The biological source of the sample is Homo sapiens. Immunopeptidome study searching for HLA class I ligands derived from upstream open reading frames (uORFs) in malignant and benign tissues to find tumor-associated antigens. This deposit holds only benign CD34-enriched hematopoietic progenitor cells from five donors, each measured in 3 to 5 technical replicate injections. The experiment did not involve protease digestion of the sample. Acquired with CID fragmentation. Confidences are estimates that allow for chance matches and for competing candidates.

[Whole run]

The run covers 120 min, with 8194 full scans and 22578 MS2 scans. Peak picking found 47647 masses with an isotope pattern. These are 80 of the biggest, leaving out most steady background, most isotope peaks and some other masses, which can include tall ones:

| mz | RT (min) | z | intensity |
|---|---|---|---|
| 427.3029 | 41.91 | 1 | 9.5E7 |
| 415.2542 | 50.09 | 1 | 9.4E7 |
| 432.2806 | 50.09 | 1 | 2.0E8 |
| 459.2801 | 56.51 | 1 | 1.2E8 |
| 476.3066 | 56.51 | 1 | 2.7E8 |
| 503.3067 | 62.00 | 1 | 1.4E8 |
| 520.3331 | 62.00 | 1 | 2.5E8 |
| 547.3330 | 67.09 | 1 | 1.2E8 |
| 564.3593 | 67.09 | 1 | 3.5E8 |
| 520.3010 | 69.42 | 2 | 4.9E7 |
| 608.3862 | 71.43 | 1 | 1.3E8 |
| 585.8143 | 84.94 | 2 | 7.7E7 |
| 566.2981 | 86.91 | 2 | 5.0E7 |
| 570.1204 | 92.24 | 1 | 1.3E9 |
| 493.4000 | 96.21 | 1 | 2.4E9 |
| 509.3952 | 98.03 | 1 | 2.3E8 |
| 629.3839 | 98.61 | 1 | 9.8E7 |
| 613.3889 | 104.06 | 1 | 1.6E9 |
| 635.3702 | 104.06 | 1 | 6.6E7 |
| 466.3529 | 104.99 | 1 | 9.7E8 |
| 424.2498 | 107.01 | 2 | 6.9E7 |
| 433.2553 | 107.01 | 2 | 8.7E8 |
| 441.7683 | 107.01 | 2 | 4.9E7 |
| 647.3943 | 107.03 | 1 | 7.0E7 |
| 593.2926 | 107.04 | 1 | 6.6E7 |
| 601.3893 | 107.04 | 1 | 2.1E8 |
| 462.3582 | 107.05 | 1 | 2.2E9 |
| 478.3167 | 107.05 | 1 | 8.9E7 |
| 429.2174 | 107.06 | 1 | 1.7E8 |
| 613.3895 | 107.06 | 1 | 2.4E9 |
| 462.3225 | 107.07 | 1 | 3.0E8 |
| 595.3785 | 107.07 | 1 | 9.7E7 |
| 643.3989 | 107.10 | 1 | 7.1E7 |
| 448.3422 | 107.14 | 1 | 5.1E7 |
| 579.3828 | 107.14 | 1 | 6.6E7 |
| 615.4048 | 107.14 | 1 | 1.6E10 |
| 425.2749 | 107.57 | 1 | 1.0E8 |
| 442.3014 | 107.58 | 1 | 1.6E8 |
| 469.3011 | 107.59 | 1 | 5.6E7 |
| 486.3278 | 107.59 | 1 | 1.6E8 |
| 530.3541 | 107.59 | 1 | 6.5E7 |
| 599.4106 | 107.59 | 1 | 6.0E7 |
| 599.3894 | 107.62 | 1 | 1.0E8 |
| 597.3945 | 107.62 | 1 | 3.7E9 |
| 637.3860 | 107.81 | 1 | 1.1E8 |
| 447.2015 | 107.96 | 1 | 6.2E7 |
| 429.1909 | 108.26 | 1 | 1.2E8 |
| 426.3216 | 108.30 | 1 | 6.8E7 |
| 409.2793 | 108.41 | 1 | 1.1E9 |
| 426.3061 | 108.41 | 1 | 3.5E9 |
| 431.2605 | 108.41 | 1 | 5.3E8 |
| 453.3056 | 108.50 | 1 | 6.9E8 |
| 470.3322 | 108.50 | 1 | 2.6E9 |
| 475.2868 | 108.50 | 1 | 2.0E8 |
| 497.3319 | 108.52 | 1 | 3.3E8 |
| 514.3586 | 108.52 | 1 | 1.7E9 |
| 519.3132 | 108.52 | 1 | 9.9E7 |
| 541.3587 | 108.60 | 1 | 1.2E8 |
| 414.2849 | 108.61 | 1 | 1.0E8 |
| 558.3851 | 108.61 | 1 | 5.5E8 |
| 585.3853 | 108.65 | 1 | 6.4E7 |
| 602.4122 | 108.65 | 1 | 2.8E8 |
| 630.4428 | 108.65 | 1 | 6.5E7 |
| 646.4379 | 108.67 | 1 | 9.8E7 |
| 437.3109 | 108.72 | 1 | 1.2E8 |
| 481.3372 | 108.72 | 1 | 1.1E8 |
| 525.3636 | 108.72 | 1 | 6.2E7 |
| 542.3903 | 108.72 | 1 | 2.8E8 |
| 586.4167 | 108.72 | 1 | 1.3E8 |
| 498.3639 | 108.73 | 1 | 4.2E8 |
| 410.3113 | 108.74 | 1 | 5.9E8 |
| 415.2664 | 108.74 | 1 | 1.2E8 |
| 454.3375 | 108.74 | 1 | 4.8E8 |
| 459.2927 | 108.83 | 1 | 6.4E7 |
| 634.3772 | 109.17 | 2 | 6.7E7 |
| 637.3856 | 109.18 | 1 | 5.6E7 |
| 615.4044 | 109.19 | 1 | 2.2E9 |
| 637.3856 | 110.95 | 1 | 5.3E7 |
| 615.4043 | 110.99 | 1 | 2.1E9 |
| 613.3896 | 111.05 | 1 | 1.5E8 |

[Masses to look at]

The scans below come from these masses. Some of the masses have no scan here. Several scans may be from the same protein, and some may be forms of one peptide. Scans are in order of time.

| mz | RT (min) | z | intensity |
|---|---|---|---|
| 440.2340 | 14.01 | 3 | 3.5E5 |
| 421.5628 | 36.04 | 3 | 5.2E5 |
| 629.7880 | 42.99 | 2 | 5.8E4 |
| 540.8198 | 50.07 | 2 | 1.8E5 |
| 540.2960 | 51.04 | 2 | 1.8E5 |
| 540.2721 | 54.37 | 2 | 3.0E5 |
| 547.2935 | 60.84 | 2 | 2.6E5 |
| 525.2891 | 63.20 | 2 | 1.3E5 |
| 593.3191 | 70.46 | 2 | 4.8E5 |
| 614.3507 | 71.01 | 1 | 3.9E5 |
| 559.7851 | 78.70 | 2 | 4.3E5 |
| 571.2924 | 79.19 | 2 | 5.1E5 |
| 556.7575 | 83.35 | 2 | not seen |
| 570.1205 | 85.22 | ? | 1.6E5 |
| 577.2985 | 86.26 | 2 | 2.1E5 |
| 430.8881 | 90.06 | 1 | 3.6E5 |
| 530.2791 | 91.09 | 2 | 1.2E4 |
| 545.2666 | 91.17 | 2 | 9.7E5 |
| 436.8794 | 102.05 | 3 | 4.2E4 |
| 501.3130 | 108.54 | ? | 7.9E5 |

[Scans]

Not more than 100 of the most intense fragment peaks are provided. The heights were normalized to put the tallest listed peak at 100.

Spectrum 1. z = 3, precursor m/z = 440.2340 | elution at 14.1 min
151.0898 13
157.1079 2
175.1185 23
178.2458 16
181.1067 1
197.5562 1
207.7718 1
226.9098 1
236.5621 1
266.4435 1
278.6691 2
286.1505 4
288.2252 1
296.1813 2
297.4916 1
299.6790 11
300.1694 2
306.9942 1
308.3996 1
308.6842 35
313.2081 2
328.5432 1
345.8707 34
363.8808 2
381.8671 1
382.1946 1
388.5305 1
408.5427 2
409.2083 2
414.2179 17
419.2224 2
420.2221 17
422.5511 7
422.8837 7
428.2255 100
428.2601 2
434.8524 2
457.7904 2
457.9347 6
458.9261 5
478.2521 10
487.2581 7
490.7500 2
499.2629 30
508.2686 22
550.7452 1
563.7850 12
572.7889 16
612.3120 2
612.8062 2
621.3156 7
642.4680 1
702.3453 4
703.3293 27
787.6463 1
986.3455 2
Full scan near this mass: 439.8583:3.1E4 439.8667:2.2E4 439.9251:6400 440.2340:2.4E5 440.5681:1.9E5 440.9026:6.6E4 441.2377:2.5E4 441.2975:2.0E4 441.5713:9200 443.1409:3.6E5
Fragment annotation:
157.1079 → y1-H2O
175.1185 → y1
286.1505 → y2-H2O
299.6790 → y4-H2O²⁺
300.1694 → y4-NH3²⁺
308.6842 → y4²⁺
499.2629 → b7-H2O²⁺
508.2686 → b7²⁺
563.7850 → b8-H2O²⁺
572.7889 → b8²⁺
703.3293 → b5
Putative peptide: RFFHDRRER - 0.85
Source protein: Germinal-center associated nuclear protein (MCM3AP, O60318)

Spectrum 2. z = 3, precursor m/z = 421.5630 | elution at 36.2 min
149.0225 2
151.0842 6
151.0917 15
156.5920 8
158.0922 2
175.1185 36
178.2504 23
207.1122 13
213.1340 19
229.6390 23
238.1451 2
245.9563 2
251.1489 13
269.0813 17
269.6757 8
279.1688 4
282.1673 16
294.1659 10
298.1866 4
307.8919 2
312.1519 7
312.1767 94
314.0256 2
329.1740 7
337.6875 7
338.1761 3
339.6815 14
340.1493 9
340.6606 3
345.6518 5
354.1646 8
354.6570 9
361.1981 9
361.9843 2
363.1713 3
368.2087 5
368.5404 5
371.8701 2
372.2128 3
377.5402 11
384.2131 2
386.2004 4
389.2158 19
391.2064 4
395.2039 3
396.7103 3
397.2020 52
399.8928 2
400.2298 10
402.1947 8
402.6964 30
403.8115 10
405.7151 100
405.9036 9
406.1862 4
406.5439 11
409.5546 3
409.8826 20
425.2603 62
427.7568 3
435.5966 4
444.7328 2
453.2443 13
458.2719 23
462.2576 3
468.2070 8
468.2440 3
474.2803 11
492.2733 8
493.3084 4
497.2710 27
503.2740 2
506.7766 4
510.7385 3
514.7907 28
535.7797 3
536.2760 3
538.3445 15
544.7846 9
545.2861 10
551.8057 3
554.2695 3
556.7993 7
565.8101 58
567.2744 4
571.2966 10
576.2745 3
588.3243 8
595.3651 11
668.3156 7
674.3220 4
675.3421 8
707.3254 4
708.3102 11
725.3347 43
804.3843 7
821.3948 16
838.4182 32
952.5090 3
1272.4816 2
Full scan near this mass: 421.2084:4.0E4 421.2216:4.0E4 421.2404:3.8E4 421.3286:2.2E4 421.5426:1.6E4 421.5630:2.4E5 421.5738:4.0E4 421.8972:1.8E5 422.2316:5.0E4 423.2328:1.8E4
Fragment annotation:
156.5920 → y2²⁺
158.0922 → y1-NH3
175.1185 → y1
207.1122 → a2
213.1340 → y3²⁺
269.6757 → y4²⁺
294.1659 → y2-H2O
298.1866 → y5²⁺
312.1767 → y2
354.1646 → b6-H2O²⁺
354.6570 → b6-NH3²⁺
363.1713 → b6²⁺
391.2064 → b3
425.2603 → y3
514.7907 → y8²⁺
535.7797 → b9-H2O²⁺
536.2760 → b9-NH3²⁺
538.3445 → y4
544.7846 → b9²⁺
545.2861 → b9²⁺ 13C
554.2695 → b4
588.3243 → y9²⁺
595.3651 → y5
668.3156 → b5
707.3254 → b6-H2O
708.3102 → b6-NH3
725.3347 → b6
821.3948 → b7-NH3
838.4182 → b7
Putative peptide: SFRYNGLIHR - 0.99
Source protein: Large ribosomal subunit protein eL28 (RPL28, P46779)

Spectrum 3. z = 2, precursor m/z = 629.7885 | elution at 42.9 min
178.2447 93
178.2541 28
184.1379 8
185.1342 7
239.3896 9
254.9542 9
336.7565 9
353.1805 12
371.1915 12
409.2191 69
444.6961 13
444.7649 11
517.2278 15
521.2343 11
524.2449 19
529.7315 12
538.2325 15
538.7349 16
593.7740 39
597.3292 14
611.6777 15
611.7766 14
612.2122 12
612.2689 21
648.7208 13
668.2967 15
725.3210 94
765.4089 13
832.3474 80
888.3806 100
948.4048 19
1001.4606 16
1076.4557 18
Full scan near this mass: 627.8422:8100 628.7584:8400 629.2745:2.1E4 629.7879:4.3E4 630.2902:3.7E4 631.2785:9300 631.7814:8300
Fragment annotation:
353.1805 → b3-H2O
371.1915 → b3
409.2191 → y3
444.6961 → y8²⁺
517.2278 → b4-NH3
524.2449 → y4
538.7349 → b10-NH3²⁺
668.2967 → y6
725.3210 → y7
832.3474 → b8-H2O
888.3806 → y8
1001.4606 → y9
1076.4557 → b10-NH3
Putative peptide: QEIYGGSDSRF - 0.99
Source protein: Splicing factor 3B subunit 1 (SF3B1, O75533)

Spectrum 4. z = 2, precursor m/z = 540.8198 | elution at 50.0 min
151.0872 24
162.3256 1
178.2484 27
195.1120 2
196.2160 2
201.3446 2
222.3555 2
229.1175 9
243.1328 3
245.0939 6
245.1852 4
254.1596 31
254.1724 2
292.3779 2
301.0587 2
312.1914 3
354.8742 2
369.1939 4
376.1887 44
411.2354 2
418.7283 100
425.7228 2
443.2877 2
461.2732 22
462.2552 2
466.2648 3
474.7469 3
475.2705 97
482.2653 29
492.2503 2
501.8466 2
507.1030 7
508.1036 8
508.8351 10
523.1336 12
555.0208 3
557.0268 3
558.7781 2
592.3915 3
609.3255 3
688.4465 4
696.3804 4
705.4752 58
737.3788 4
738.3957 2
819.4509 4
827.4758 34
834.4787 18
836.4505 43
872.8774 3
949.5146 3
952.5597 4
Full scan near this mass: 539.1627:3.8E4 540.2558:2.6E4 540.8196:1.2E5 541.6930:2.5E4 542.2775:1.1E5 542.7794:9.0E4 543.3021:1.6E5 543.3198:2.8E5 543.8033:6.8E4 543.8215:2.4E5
Fragment annotation:
245.1852 → y2
254.1596 → b2
369.1939 → b6²⁺
418.7283 → b7²⁺
462.2552 → b4
466.2648 → b8-H2O²⁺
475.2705 → b8²⁺
609.3255 → b5
737.3788 → b6
827.4758 → y7
836.4505 → b7
Putative peptide: RPHAFQVIL - 0.98
Source protein: Pleckstrin homology domain-containing family M member 2 (PLEKHM2, Q8IWE5)

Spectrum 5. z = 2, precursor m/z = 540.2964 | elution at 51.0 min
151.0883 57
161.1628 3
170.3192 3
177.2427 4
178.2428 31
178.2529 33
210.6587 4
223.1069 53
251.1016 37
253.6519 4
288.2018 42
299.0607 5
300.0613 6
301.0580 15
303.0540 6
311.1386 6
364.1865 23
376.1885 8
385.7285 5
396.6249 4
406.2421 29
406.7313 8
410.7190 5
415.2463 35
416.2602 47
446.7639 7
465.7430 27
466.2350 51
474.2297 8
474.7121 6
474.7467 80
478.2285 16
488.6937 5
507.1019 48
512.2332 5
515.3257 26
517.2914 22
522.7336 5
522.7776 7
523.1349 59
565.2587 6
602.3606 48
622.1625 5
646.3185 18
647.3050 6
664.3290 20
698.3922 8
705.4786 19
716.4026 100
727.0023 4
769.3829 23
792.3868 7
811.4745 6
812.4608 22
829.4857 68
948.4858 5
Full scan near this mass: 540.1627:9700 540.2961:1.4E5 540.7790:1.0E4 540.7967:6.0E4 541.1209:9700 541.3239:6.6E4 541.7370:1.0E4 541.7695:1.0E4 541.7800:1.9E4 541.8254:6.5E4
Fragment annotation:
223.1069 → a2
251.1016 → b2
288.2018 → y2
364.1865 → b3
406.2421 → y7-H2O²⁺
406.7313 → y7-NH3²⁺
415.2463 → y7²⁺
416.2602 → y3
465.7430 → b8-H2O²⁺
466.2350 → b8-NH3²⁺
474.7467 → b8²⁺
478.2285 → b4
515.3257 → y4
565.2587 → b5
602.3606 → y5
646.3185 → b6-H2O
647.3050 → b6-NH3
664.3290 → b6
698.3922 → y6-H2O
716.4026 → y6
792.3868 → b7
811.4745 → y7-H2O
812.4608 → y7-NH3
829.4857 → y7
948.4858 → b8
Putative peptide: SYLNSVQRL - 0.99
Source protein: Nucleoporin NUP42 (NUP42, O15504)

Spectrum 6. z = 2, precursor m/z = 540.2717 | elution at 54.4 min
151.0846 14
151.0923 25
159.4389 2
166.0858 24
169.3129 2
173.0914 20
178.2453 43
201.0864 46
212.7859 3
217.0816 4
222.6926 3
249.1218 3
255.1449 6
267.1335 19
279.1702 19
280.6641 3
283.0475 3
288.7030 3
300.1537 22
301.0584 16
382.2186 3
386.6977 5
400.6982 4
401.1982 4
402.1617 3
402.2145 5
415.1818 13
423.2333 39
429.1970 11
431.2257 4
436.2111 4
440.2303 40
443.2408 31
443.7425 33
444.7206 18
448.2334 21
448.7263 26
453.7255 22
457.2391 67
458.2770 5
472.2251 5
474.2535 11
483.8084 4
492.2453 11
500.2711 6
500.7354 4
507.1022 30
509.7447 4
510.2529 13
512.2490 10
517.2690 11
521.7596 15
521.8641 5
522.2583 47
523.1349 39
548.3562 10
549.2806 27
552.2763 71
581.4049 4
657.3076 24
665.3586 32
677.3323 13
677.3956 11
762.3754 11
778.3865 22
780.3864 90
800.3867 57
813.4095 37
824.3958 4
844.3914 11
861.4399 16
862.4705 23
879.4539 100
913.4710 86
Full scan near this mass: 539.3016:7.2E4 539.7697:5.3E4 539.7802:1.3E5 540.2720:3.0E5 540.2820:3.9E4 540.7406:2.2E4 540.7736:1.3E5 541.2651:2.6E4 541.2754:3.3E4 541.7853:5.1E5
Fragment annotation:
166.0858 → y1
173.0914 → a2
201.0864 → b2
249.1218 → y2-H2O
267.1335 → y2
300.1537 → b3
415.1818 → b4
423.2333 → y3
431.2257 → y7-H2O²⁺
440.2303 → y7²⁺
448.7263 → b8-H2O²⁺
510.2529 → b5-H2O
552.2763 → y4
657.3076 → b6
665.3586 → y5
762.3754 → y6-H2O
780.3864 → y6
813.4095 → b7
861.4399 → y7-H2O
879.4539 → y7
Putative peptide: AEVDLERTF - 0.99
Source protein: GMP reductase 1 (GMPR, P36959)
Probably mixed in: SENAERILF (2+), giving b2 217.0816, y2 279.1702, b4 402.1617, y4 548.3562, y5 677.3956, b7 800.3867, y7 862.4705, b8 913.4710

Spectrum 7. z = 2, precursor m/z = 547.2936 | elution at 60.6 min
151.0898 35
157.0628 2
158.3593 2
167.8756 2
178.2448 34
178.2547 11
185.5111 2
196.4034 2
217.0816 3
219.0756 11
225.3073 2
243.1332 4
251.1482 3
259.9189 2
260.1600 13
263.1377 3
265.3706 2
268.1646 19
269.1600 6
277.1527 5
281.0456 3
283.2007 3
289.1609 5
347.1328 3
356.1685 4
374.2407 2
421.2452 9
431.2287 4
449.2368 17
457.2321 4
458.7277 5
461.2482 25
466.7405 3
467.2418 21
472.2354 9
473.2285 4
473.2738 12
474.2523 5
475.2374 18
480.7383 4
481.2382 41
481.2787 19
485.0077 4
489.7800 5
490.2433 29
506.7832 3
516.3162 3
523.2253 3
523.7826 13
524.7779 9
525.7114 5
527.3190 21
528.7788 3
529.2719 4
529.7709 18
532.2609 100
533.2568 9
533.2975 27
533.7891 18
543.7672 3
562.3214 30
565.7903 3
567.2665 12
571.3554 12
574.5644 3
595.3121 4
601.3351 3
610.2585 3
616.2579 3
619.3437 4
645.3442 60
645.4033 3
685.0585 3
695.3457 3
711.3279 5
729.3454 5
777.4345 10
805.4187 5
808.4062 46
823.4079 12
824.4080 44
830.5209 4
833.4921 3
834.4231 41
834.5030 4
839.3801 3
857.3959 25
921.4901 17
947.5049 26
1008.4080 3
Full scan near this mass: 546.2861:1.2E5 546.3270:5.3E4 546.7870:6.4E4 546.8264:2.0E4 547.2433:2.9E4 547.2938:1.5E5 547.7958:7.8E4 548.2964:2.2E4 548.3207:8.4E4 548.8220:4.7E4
Fragment annotation:
268.1646 → b3-H2O
289.1609 → y2
421.2452 → a4
431.2287 → b4-H2O
449.2368 → b4
457.2321 → y3-H2O
461.2482 → y7²⁺
475.2374 → y3
532.2609 → y4
562.3214 → b5
601.3351 → b6-H2O
619.3437 → b6
645.3442 → y5
805.4187 → b7
808.4062 → y6
921.4901 → y7
Putative peptide: ATLYLGWNR - 0.99
Source protein: Ubiquitin carboxyl-terminal hydrolase 24 (USP24, Q9UPU5)

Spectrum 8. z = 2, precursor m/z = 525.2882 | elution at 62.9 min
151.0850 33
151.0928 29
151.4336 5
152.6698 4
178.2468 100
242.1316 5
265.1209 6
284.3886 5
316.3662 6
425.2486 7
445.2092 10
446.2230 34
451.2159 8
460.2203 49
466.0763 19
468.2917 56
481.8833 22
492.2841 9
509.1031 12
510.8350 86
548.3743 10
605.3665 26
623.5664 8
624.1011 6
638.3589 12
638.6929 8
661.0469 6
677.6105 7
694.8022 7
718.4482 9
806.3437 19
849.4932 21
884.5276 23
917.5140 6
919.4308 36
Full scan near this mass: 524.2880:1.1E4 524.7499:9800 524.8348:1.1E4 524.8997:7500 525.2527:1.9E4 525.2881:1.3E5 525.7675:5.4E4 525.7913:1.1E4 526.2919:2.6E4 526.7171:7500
Fragment annotation:
265.1209 → y2
425.2486 → y7²⁺
445.2092 → b4
492.2841 → y4
605.3665 → y5
718.4482 → y6
849.4932 → y7
884.5276 → b8
Putative peptide: AEMILKVVM[Oxidation] - 0.99
Source protein: Vacuolar protein sorting-associated protein 53 homolog (VPS53, Q5VIR6)

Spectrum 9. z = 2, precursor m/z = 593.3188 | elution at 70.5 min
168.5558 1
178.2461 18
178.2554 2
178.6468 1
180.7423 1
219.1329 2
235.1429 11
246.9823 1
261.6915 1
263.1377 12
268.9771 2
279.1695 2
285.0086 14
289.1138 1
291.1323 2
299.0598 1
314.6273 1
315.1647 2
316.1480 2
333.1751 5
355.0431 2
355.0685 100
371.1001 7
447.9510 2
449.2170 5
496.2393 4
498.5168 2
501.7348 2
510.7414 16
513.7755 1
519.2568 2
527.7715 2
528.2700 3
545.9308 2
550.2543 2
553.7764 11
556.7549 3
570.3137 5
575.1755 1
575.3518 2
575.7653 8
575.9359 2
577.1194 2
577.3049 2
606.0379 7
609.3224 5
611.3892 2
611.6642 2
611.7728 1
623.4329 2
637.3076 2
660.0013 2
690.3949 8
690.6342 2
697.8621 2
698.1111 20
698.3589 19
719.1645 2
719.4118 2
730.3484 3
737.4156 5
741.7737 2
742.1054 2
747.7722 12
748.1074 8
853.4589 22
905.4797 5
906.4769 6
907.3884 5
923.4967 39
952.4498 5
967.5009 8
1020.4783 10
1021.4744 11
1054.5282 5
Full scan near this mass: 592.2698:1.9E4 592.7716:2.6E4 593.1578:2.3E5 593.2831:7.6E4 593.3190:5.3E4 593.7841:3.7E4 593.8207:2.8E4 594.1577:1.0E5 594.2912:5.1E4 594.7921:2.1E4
Fragment annotation:
219.1329 → y2
235.1429 → a2
263.1377 → b2
315.1647 → y3-H2O
316.1480 → y3-NH3
333.1751 → y3
449.2170 → b3
496.2393 → y4
519.2568 → b8-NH3²⁺
527.7715 → b8²⁺
609.3224 → y5
690.3949 → b5
719.4118 → y6-H2O
737.4156 → y6
853.4589 → b6
905.4797 → y7-H2O
906.4769 → y7-NH3
923.4967 → y7
967.5009 → b7
1054.5282 → b8
Putative peptide: VYWKIYNSI - 0.99
Source protein: Splicing factor 3B subunit 1 (SF3B1, O75533)

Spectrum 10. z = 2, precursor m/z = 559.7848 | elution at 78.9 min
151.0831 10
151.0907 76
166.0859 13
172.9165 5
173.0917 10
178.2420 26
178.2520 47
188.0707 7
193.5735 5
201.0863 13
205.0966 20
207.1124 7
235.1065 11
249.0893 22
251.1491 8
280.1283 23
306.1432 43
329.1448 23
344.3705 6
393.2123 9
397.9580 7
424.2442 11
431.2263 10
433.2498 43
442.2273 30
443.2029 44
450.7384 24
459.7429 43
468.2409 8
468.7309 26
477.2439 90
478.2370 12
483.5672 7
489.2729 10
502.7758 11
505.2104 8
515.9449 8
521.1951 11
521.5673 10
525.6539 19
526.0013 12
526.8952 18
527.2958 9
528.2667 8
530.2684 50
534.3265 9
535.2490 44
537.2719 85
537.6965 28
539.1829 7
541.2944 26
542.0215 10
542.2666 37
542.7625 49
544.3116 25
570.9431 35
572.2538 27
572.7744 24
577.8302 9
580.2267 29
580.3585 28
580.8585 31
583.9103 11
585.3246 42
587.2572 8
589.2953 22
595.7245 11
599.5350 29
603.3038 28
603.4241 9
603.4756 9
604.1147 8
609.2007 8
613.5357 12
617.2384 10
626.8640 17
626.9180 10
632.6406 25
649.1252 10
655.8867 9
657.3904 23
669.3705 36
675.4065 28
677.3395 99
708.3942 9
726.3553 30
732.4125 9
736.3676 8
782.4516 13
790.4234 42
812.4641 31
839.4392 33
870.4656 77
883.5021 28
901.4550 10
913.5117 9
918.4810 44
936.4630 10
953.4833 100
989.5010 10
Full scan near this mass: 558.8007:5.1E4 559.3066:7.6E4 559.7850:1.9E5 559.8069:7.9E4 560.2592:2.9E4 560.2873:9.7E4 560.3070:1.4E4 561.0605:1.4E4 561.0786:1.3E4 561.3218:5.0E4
Fragment annotation:
166.0859 → y1
173.0917 → a2
201.0863 → b2
280.1283 → y2
329.1448 → b3
393.2123 → y3
442.2273 → b4
459.7429 → y7²⁺
468.2409 → b8-H2O²⁺
468.7309 → b8-NH3²⁺
477.2439 → b8²⁺
530.2684 → y4
589.2953 → b5
677.3395 → y5
726.3553 → b6
790.4234 → y6
839.4392 → b7
901.4550 → y7-NH3
918.4810 → y7
936.4630 → b8-NH3
953.4833 → b8
Putative peptide: AEQLFHLNF - 0.99
Source protein: Phagosome assembly factor 1 (PHAF1, Q9BSU1)
Probably mixed in: AYTLLLHTW (2+), giving y1 205.0966, b2 235.1065, y2 306.1432, y3 443.2029, y5 669.3705, b6 675.4065, y6 782.4516, b7 812.4641, y7 883.5021, b8 913.5117

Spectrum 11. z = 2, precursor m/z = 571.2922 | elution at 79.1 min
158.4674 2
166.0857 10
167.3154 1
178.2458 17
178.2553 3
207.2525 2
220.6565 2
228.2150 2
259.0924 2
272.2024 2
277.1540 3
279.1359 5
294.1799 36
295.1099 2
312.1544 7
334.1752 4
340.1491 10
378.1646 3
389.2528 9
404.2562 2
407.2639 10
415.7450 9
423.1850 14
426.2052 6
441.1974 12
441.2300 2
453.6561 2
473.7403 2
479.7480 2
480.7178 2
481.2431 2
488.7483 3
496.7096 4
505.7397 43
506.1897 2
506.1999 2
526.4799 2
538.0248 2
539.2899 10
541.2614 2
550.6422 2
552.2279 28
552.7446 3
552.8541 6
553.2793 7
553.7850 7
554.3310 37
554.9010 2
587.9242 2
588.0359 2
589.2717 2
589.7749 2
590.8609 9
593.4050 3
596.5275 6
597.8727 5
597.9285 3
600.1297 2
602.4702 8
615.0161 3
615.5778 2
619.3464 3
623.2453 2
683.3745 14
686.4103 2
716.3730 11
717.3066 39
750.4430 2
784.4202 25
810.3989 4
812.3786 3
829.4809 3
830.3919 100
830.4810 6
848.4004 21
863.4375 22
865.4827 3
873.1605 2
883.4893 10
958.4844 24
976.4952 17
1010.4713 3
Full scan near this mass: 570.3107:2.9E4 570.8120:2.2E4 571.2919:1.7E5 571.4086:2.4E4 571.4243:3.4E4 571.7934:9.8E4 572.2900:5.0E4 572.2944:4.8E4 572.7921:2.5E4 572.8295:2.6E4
Fragment annotation:
166.0857 → y1
259.0924 → b2
277.1540 → y2-NH3
294.1799 → y2
340.1491 → b3-H2O
378.1646 → internal TEF
389.2528 → y3-H2O
407.2639 → y3
441.1974 → b4-H2O
479.7480 → b8-H2O²⁺
488.7483 → b8²⁺
554.3310 → y4
683.3745 → y5
717.3066 → b6-H2O
784.4202 → y6
830.3919 → b7-H2O
848.4004 → b7
865.4827 → y7-H2O
883.4893 → y7
958.4844 → b8-H2O
976.4952 → b8
Putative peptide: EEVTEFLKF - 0.99
Source protein: Little elongation complex subunit 2 (ICE2, Q659A1)

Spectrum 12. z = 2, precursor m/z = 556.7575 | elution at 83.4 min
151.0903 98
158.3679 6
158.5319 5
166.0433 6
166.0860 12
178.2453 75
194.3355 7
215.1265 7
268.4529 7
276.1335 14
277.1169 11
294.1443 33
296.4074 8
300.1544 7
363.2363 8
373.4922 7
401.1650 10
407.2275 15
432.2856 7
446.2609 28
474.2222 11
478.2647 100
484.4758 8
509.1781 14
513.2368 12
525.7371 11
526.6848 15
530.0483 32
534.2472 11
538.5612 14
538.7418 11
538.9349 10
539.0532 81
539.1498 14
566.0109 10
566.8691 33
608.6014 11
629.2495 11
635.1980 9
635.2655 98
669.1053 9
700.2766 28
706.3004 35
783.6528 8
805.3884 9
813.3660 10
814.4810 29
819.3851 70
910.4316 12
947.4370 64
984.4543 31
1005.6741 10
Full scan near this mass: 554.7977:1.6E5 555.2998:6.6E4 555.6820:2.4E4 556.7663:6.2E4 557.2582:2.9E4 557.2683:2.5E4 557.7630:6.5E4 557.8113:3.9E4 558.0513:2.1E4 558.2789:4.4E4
Fragment annotation:
166.0860 → y1
276.1335 → a3
277.1169 → y2-NH3
294.1443 → y2
407.2275 → y3
706.3004 → b6
819.3851 → b7
910.4316 → y7
947.4370 → b8
Putative peptide: MATSEWIQF - 0.95
Source protein: Uncharacterized protein C19orf47 (C19orf47, Q8N9M1)

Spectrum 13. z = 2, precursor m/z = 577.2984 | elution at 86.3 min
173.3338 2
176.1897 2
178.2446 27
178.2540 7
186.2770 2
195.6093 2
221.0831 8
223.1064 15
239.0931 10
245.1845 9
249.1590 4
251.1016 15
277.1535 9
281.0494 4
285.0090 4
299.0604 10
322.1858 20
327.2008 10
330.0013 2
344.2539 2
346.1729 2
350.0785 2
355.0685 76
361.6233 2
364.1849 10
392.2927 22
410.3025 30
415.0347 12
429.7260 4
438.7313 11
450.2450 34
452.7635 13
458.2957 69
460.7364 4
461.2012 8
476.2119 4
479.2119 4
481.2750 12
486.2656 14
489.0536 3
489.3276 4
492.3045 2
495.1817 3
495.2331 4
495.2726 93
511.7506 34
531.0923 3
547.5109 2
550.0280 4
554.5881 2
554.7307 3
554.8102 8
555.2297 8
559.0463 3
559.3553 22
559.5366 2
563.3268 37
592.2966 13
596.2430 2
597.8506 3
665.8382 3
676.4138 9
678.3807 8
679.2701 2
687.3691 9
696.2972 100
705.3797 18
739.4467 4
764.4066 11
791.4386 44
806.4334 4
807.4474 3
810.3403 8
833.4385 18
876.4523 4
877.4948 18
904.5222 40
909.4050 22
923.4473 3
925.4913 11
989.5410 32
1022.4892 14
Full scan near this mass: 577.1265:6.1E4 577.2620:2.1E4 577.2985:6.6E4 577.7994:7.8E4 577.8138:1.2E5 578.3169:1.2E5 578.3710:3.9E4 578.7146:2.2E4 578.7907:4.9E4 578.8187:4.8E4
Fragment annotation:
245.1845 → y2
327.2008 → internal NVL
344.2539 → y3
458.2957 → y4
476.2119 → b4
678.3807 → y6
679.2701 → b6-NH3
696.2972 → b6
806.4334 → y7
810.3403 → b7
909.4050 → b8
1022.4892 → b9
Putative peptide: AEFQGYNVLL - 0.99
Source protein: Germinal-center associated nuclear protein (MCM3AP, O60318)
Probably mixed in: SYIDLLQRF (2+), giving b2 251.1016, y2 322.1858, b3 364.1849, y3 450.2450, b4 479.2119, y4 563.3268, b5 592.2966, y5 676.4138, b6 705.3797, y6 791.4386, b7 833.4385, y7 904.5222, b8 989.5410

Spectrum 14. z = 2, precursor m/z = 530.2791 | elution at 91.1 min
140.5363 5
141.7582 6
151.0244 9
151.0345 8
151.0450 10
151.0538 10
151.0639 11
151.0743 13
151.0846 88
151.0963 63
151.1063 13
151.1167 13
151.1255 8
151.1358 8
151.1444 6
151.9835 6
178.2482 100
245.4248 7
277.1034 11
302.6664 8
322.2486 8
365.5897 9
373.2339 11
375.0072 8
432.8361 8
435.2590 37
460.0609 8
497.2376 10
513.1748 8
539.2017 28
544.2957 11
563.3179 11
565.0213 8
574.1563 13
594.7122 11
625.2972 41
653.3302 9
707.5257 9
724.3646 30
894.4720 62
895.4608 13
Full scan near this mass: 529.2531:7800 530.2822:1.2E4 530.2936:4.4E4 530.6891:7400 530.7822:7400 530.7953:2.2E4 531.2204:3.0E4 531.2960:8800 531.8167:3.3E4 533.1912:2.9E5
Fragment annotation:
435.2590 → y4
497.2376 → b4
563.3179 → y5
625.2972 → b5
724.3646 → b6
894.4720 → b8
Putative peptide: LYGYQVGLF - 0.99
Source protein: Serine beta-lactamase-like protein LACTB, mitochondrial (LACTB, P83111)

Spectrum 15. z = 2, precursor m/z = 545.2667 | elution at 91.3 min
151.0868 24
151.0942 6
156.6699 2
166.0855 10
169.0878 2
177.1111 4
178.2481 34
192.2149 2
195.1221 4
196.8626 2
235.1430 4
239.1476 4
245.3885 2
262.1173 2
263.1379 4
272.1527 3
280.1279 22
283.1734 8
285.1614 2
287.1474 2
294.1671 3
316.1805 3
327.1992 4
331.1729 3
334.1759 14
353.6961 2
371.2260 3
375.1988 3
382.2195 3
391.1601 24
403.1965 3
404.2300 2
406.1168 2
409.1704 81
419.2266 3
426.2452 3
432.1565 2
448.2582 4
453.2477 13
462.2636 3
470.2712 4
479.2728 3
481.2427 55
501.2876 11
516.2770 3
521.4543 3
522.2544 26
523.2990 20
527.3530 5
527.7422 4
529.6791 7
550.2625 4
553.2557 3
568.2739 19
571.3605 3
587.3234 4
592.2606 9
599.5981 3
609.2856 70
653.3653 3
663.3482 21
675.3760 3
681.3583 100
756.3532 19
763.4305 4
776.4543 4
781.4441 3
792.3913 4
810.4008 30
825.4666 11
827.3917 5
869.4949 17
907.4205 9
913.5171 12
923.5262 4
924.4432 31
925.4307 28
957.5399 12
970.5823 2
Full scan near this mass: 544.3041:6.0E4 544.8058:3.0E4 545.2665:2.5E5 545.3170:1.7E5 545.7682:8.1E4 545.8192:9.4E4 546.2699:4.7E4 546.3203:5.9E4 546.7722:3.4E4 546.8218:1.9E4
Fragment annotation:
166.0855 → y1
235.1430 → a2
262.1173 → y2-H2O
263.1379 → b2
280.1279 → y2
334.1759 → b3
391.1601 → y3-H2O
409.1704 → y3
419.2266 → internal AFSI
453.2477 → a4
481.2427 → b4
522.2544 → y4
550.2625 → b5-H2O
568.2739 → b5
592.2606 → y5-NH3
609.2856 → y5
653.3653 → a6
663.3482 → b6-H2O
681.3583 → b6
756.3532 → y6
792.3913 → b7-H2O
810.4008 → b7
827.3917 → y7
907.4205 → b8-NH3
924.4432 → b8
Putative peptide: VYAFSIENF - 0.99
Source protein: Dehydrodolichyl diphosphate synthase complex subunit DHDDS (DHDDS, Q86SQ9)

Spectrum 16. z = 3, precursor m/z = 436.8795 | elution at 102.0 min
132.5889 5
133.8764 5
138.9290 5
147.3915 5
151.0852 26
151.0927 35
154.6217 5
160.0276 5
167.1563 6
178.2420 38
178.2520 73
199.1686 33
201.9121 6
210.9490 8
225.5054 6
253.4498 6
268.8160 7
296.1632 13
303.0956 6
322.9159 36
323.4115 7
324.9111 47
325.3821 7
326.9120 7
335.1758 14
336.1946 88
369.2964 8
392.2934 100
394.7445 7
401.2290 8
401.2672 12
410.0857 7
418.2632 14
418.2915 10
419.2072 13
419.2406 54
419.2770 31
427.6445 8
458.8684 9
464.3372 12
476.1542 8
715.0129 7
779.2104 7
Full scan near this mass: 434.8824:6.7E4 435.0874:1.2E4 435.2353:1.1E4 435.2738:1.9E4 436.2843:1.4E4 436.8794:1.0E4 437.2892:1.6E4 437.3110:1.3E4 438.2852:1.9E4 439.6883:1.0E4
Fragment annotation: none
Putative peptide: not identified

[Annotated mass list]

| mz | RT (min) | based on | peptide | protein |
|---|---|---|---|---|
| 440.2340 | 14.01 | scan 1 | RFFHDRRER | MCM3AP |
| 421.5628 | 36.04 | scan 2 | SFRYNGLIHR | RPL28 |
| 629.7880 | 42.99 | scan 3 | QEIYGGSDSRF | SF3B1 |
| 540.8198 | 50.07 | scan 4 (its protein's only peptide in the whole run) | RPHAFQVIL | PLEKHM2 (rests on one peptide) |
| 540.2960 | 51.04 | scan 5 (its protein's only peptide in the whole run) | SYLNSVQRL | NUP42 (rests on one peptide) |
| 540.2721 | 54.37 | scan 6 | AEVDLERTF | GMPR |
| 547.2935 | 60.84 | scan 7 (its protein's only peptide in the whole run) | ATLYLGWNR | USP24 (rests on one peptide) |
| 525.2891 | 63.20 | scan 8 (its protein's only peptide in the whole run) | AEMILKVVM[Oxidation] | VPS53 (rests on one peptide) |
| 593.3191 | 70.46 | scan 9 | VYWKIYNSI | SF3B1 |
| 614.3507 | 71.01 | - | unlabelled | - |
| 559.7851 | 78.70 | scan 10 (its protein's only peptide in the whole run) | AEQLFHLNF | PHAF1 (rests on one peptide) |
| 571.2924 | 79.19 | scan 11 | EEVTEFLKF | ICE2 |
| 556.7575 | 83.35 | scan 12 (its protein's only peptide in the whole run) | MATSEWIQF | C19orf47 (rests on one peptide) |
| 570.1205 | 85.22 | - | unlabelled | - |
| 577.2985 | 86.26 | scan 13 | AEFQGYNVLL | MCM3AP |
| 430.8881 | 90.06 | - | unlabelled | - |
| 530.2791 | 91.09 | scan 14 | LYGYQVGLF | LACTB |
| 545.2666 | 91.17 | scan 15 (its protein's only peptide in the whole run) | VYAFSIENF | DHDDS (rests on one peptide) |
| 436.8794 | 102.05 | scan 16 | unlabelled | - |
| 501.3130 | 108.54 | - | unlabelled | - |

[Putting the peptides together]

- Scans 1 and 13: 2 peptides of Germinal-center associated nuclear protein (MCM3AP, O60318). These scans cover residues 804-813 and 1587-1595 of its 1980 residues.
- Scans 3 and 9: 2 peptides of Splicing factor 3B subunit 1 (SF3B1, O75533). These scans cover residues 41-51 and 1264-1272 of its 1304 residues.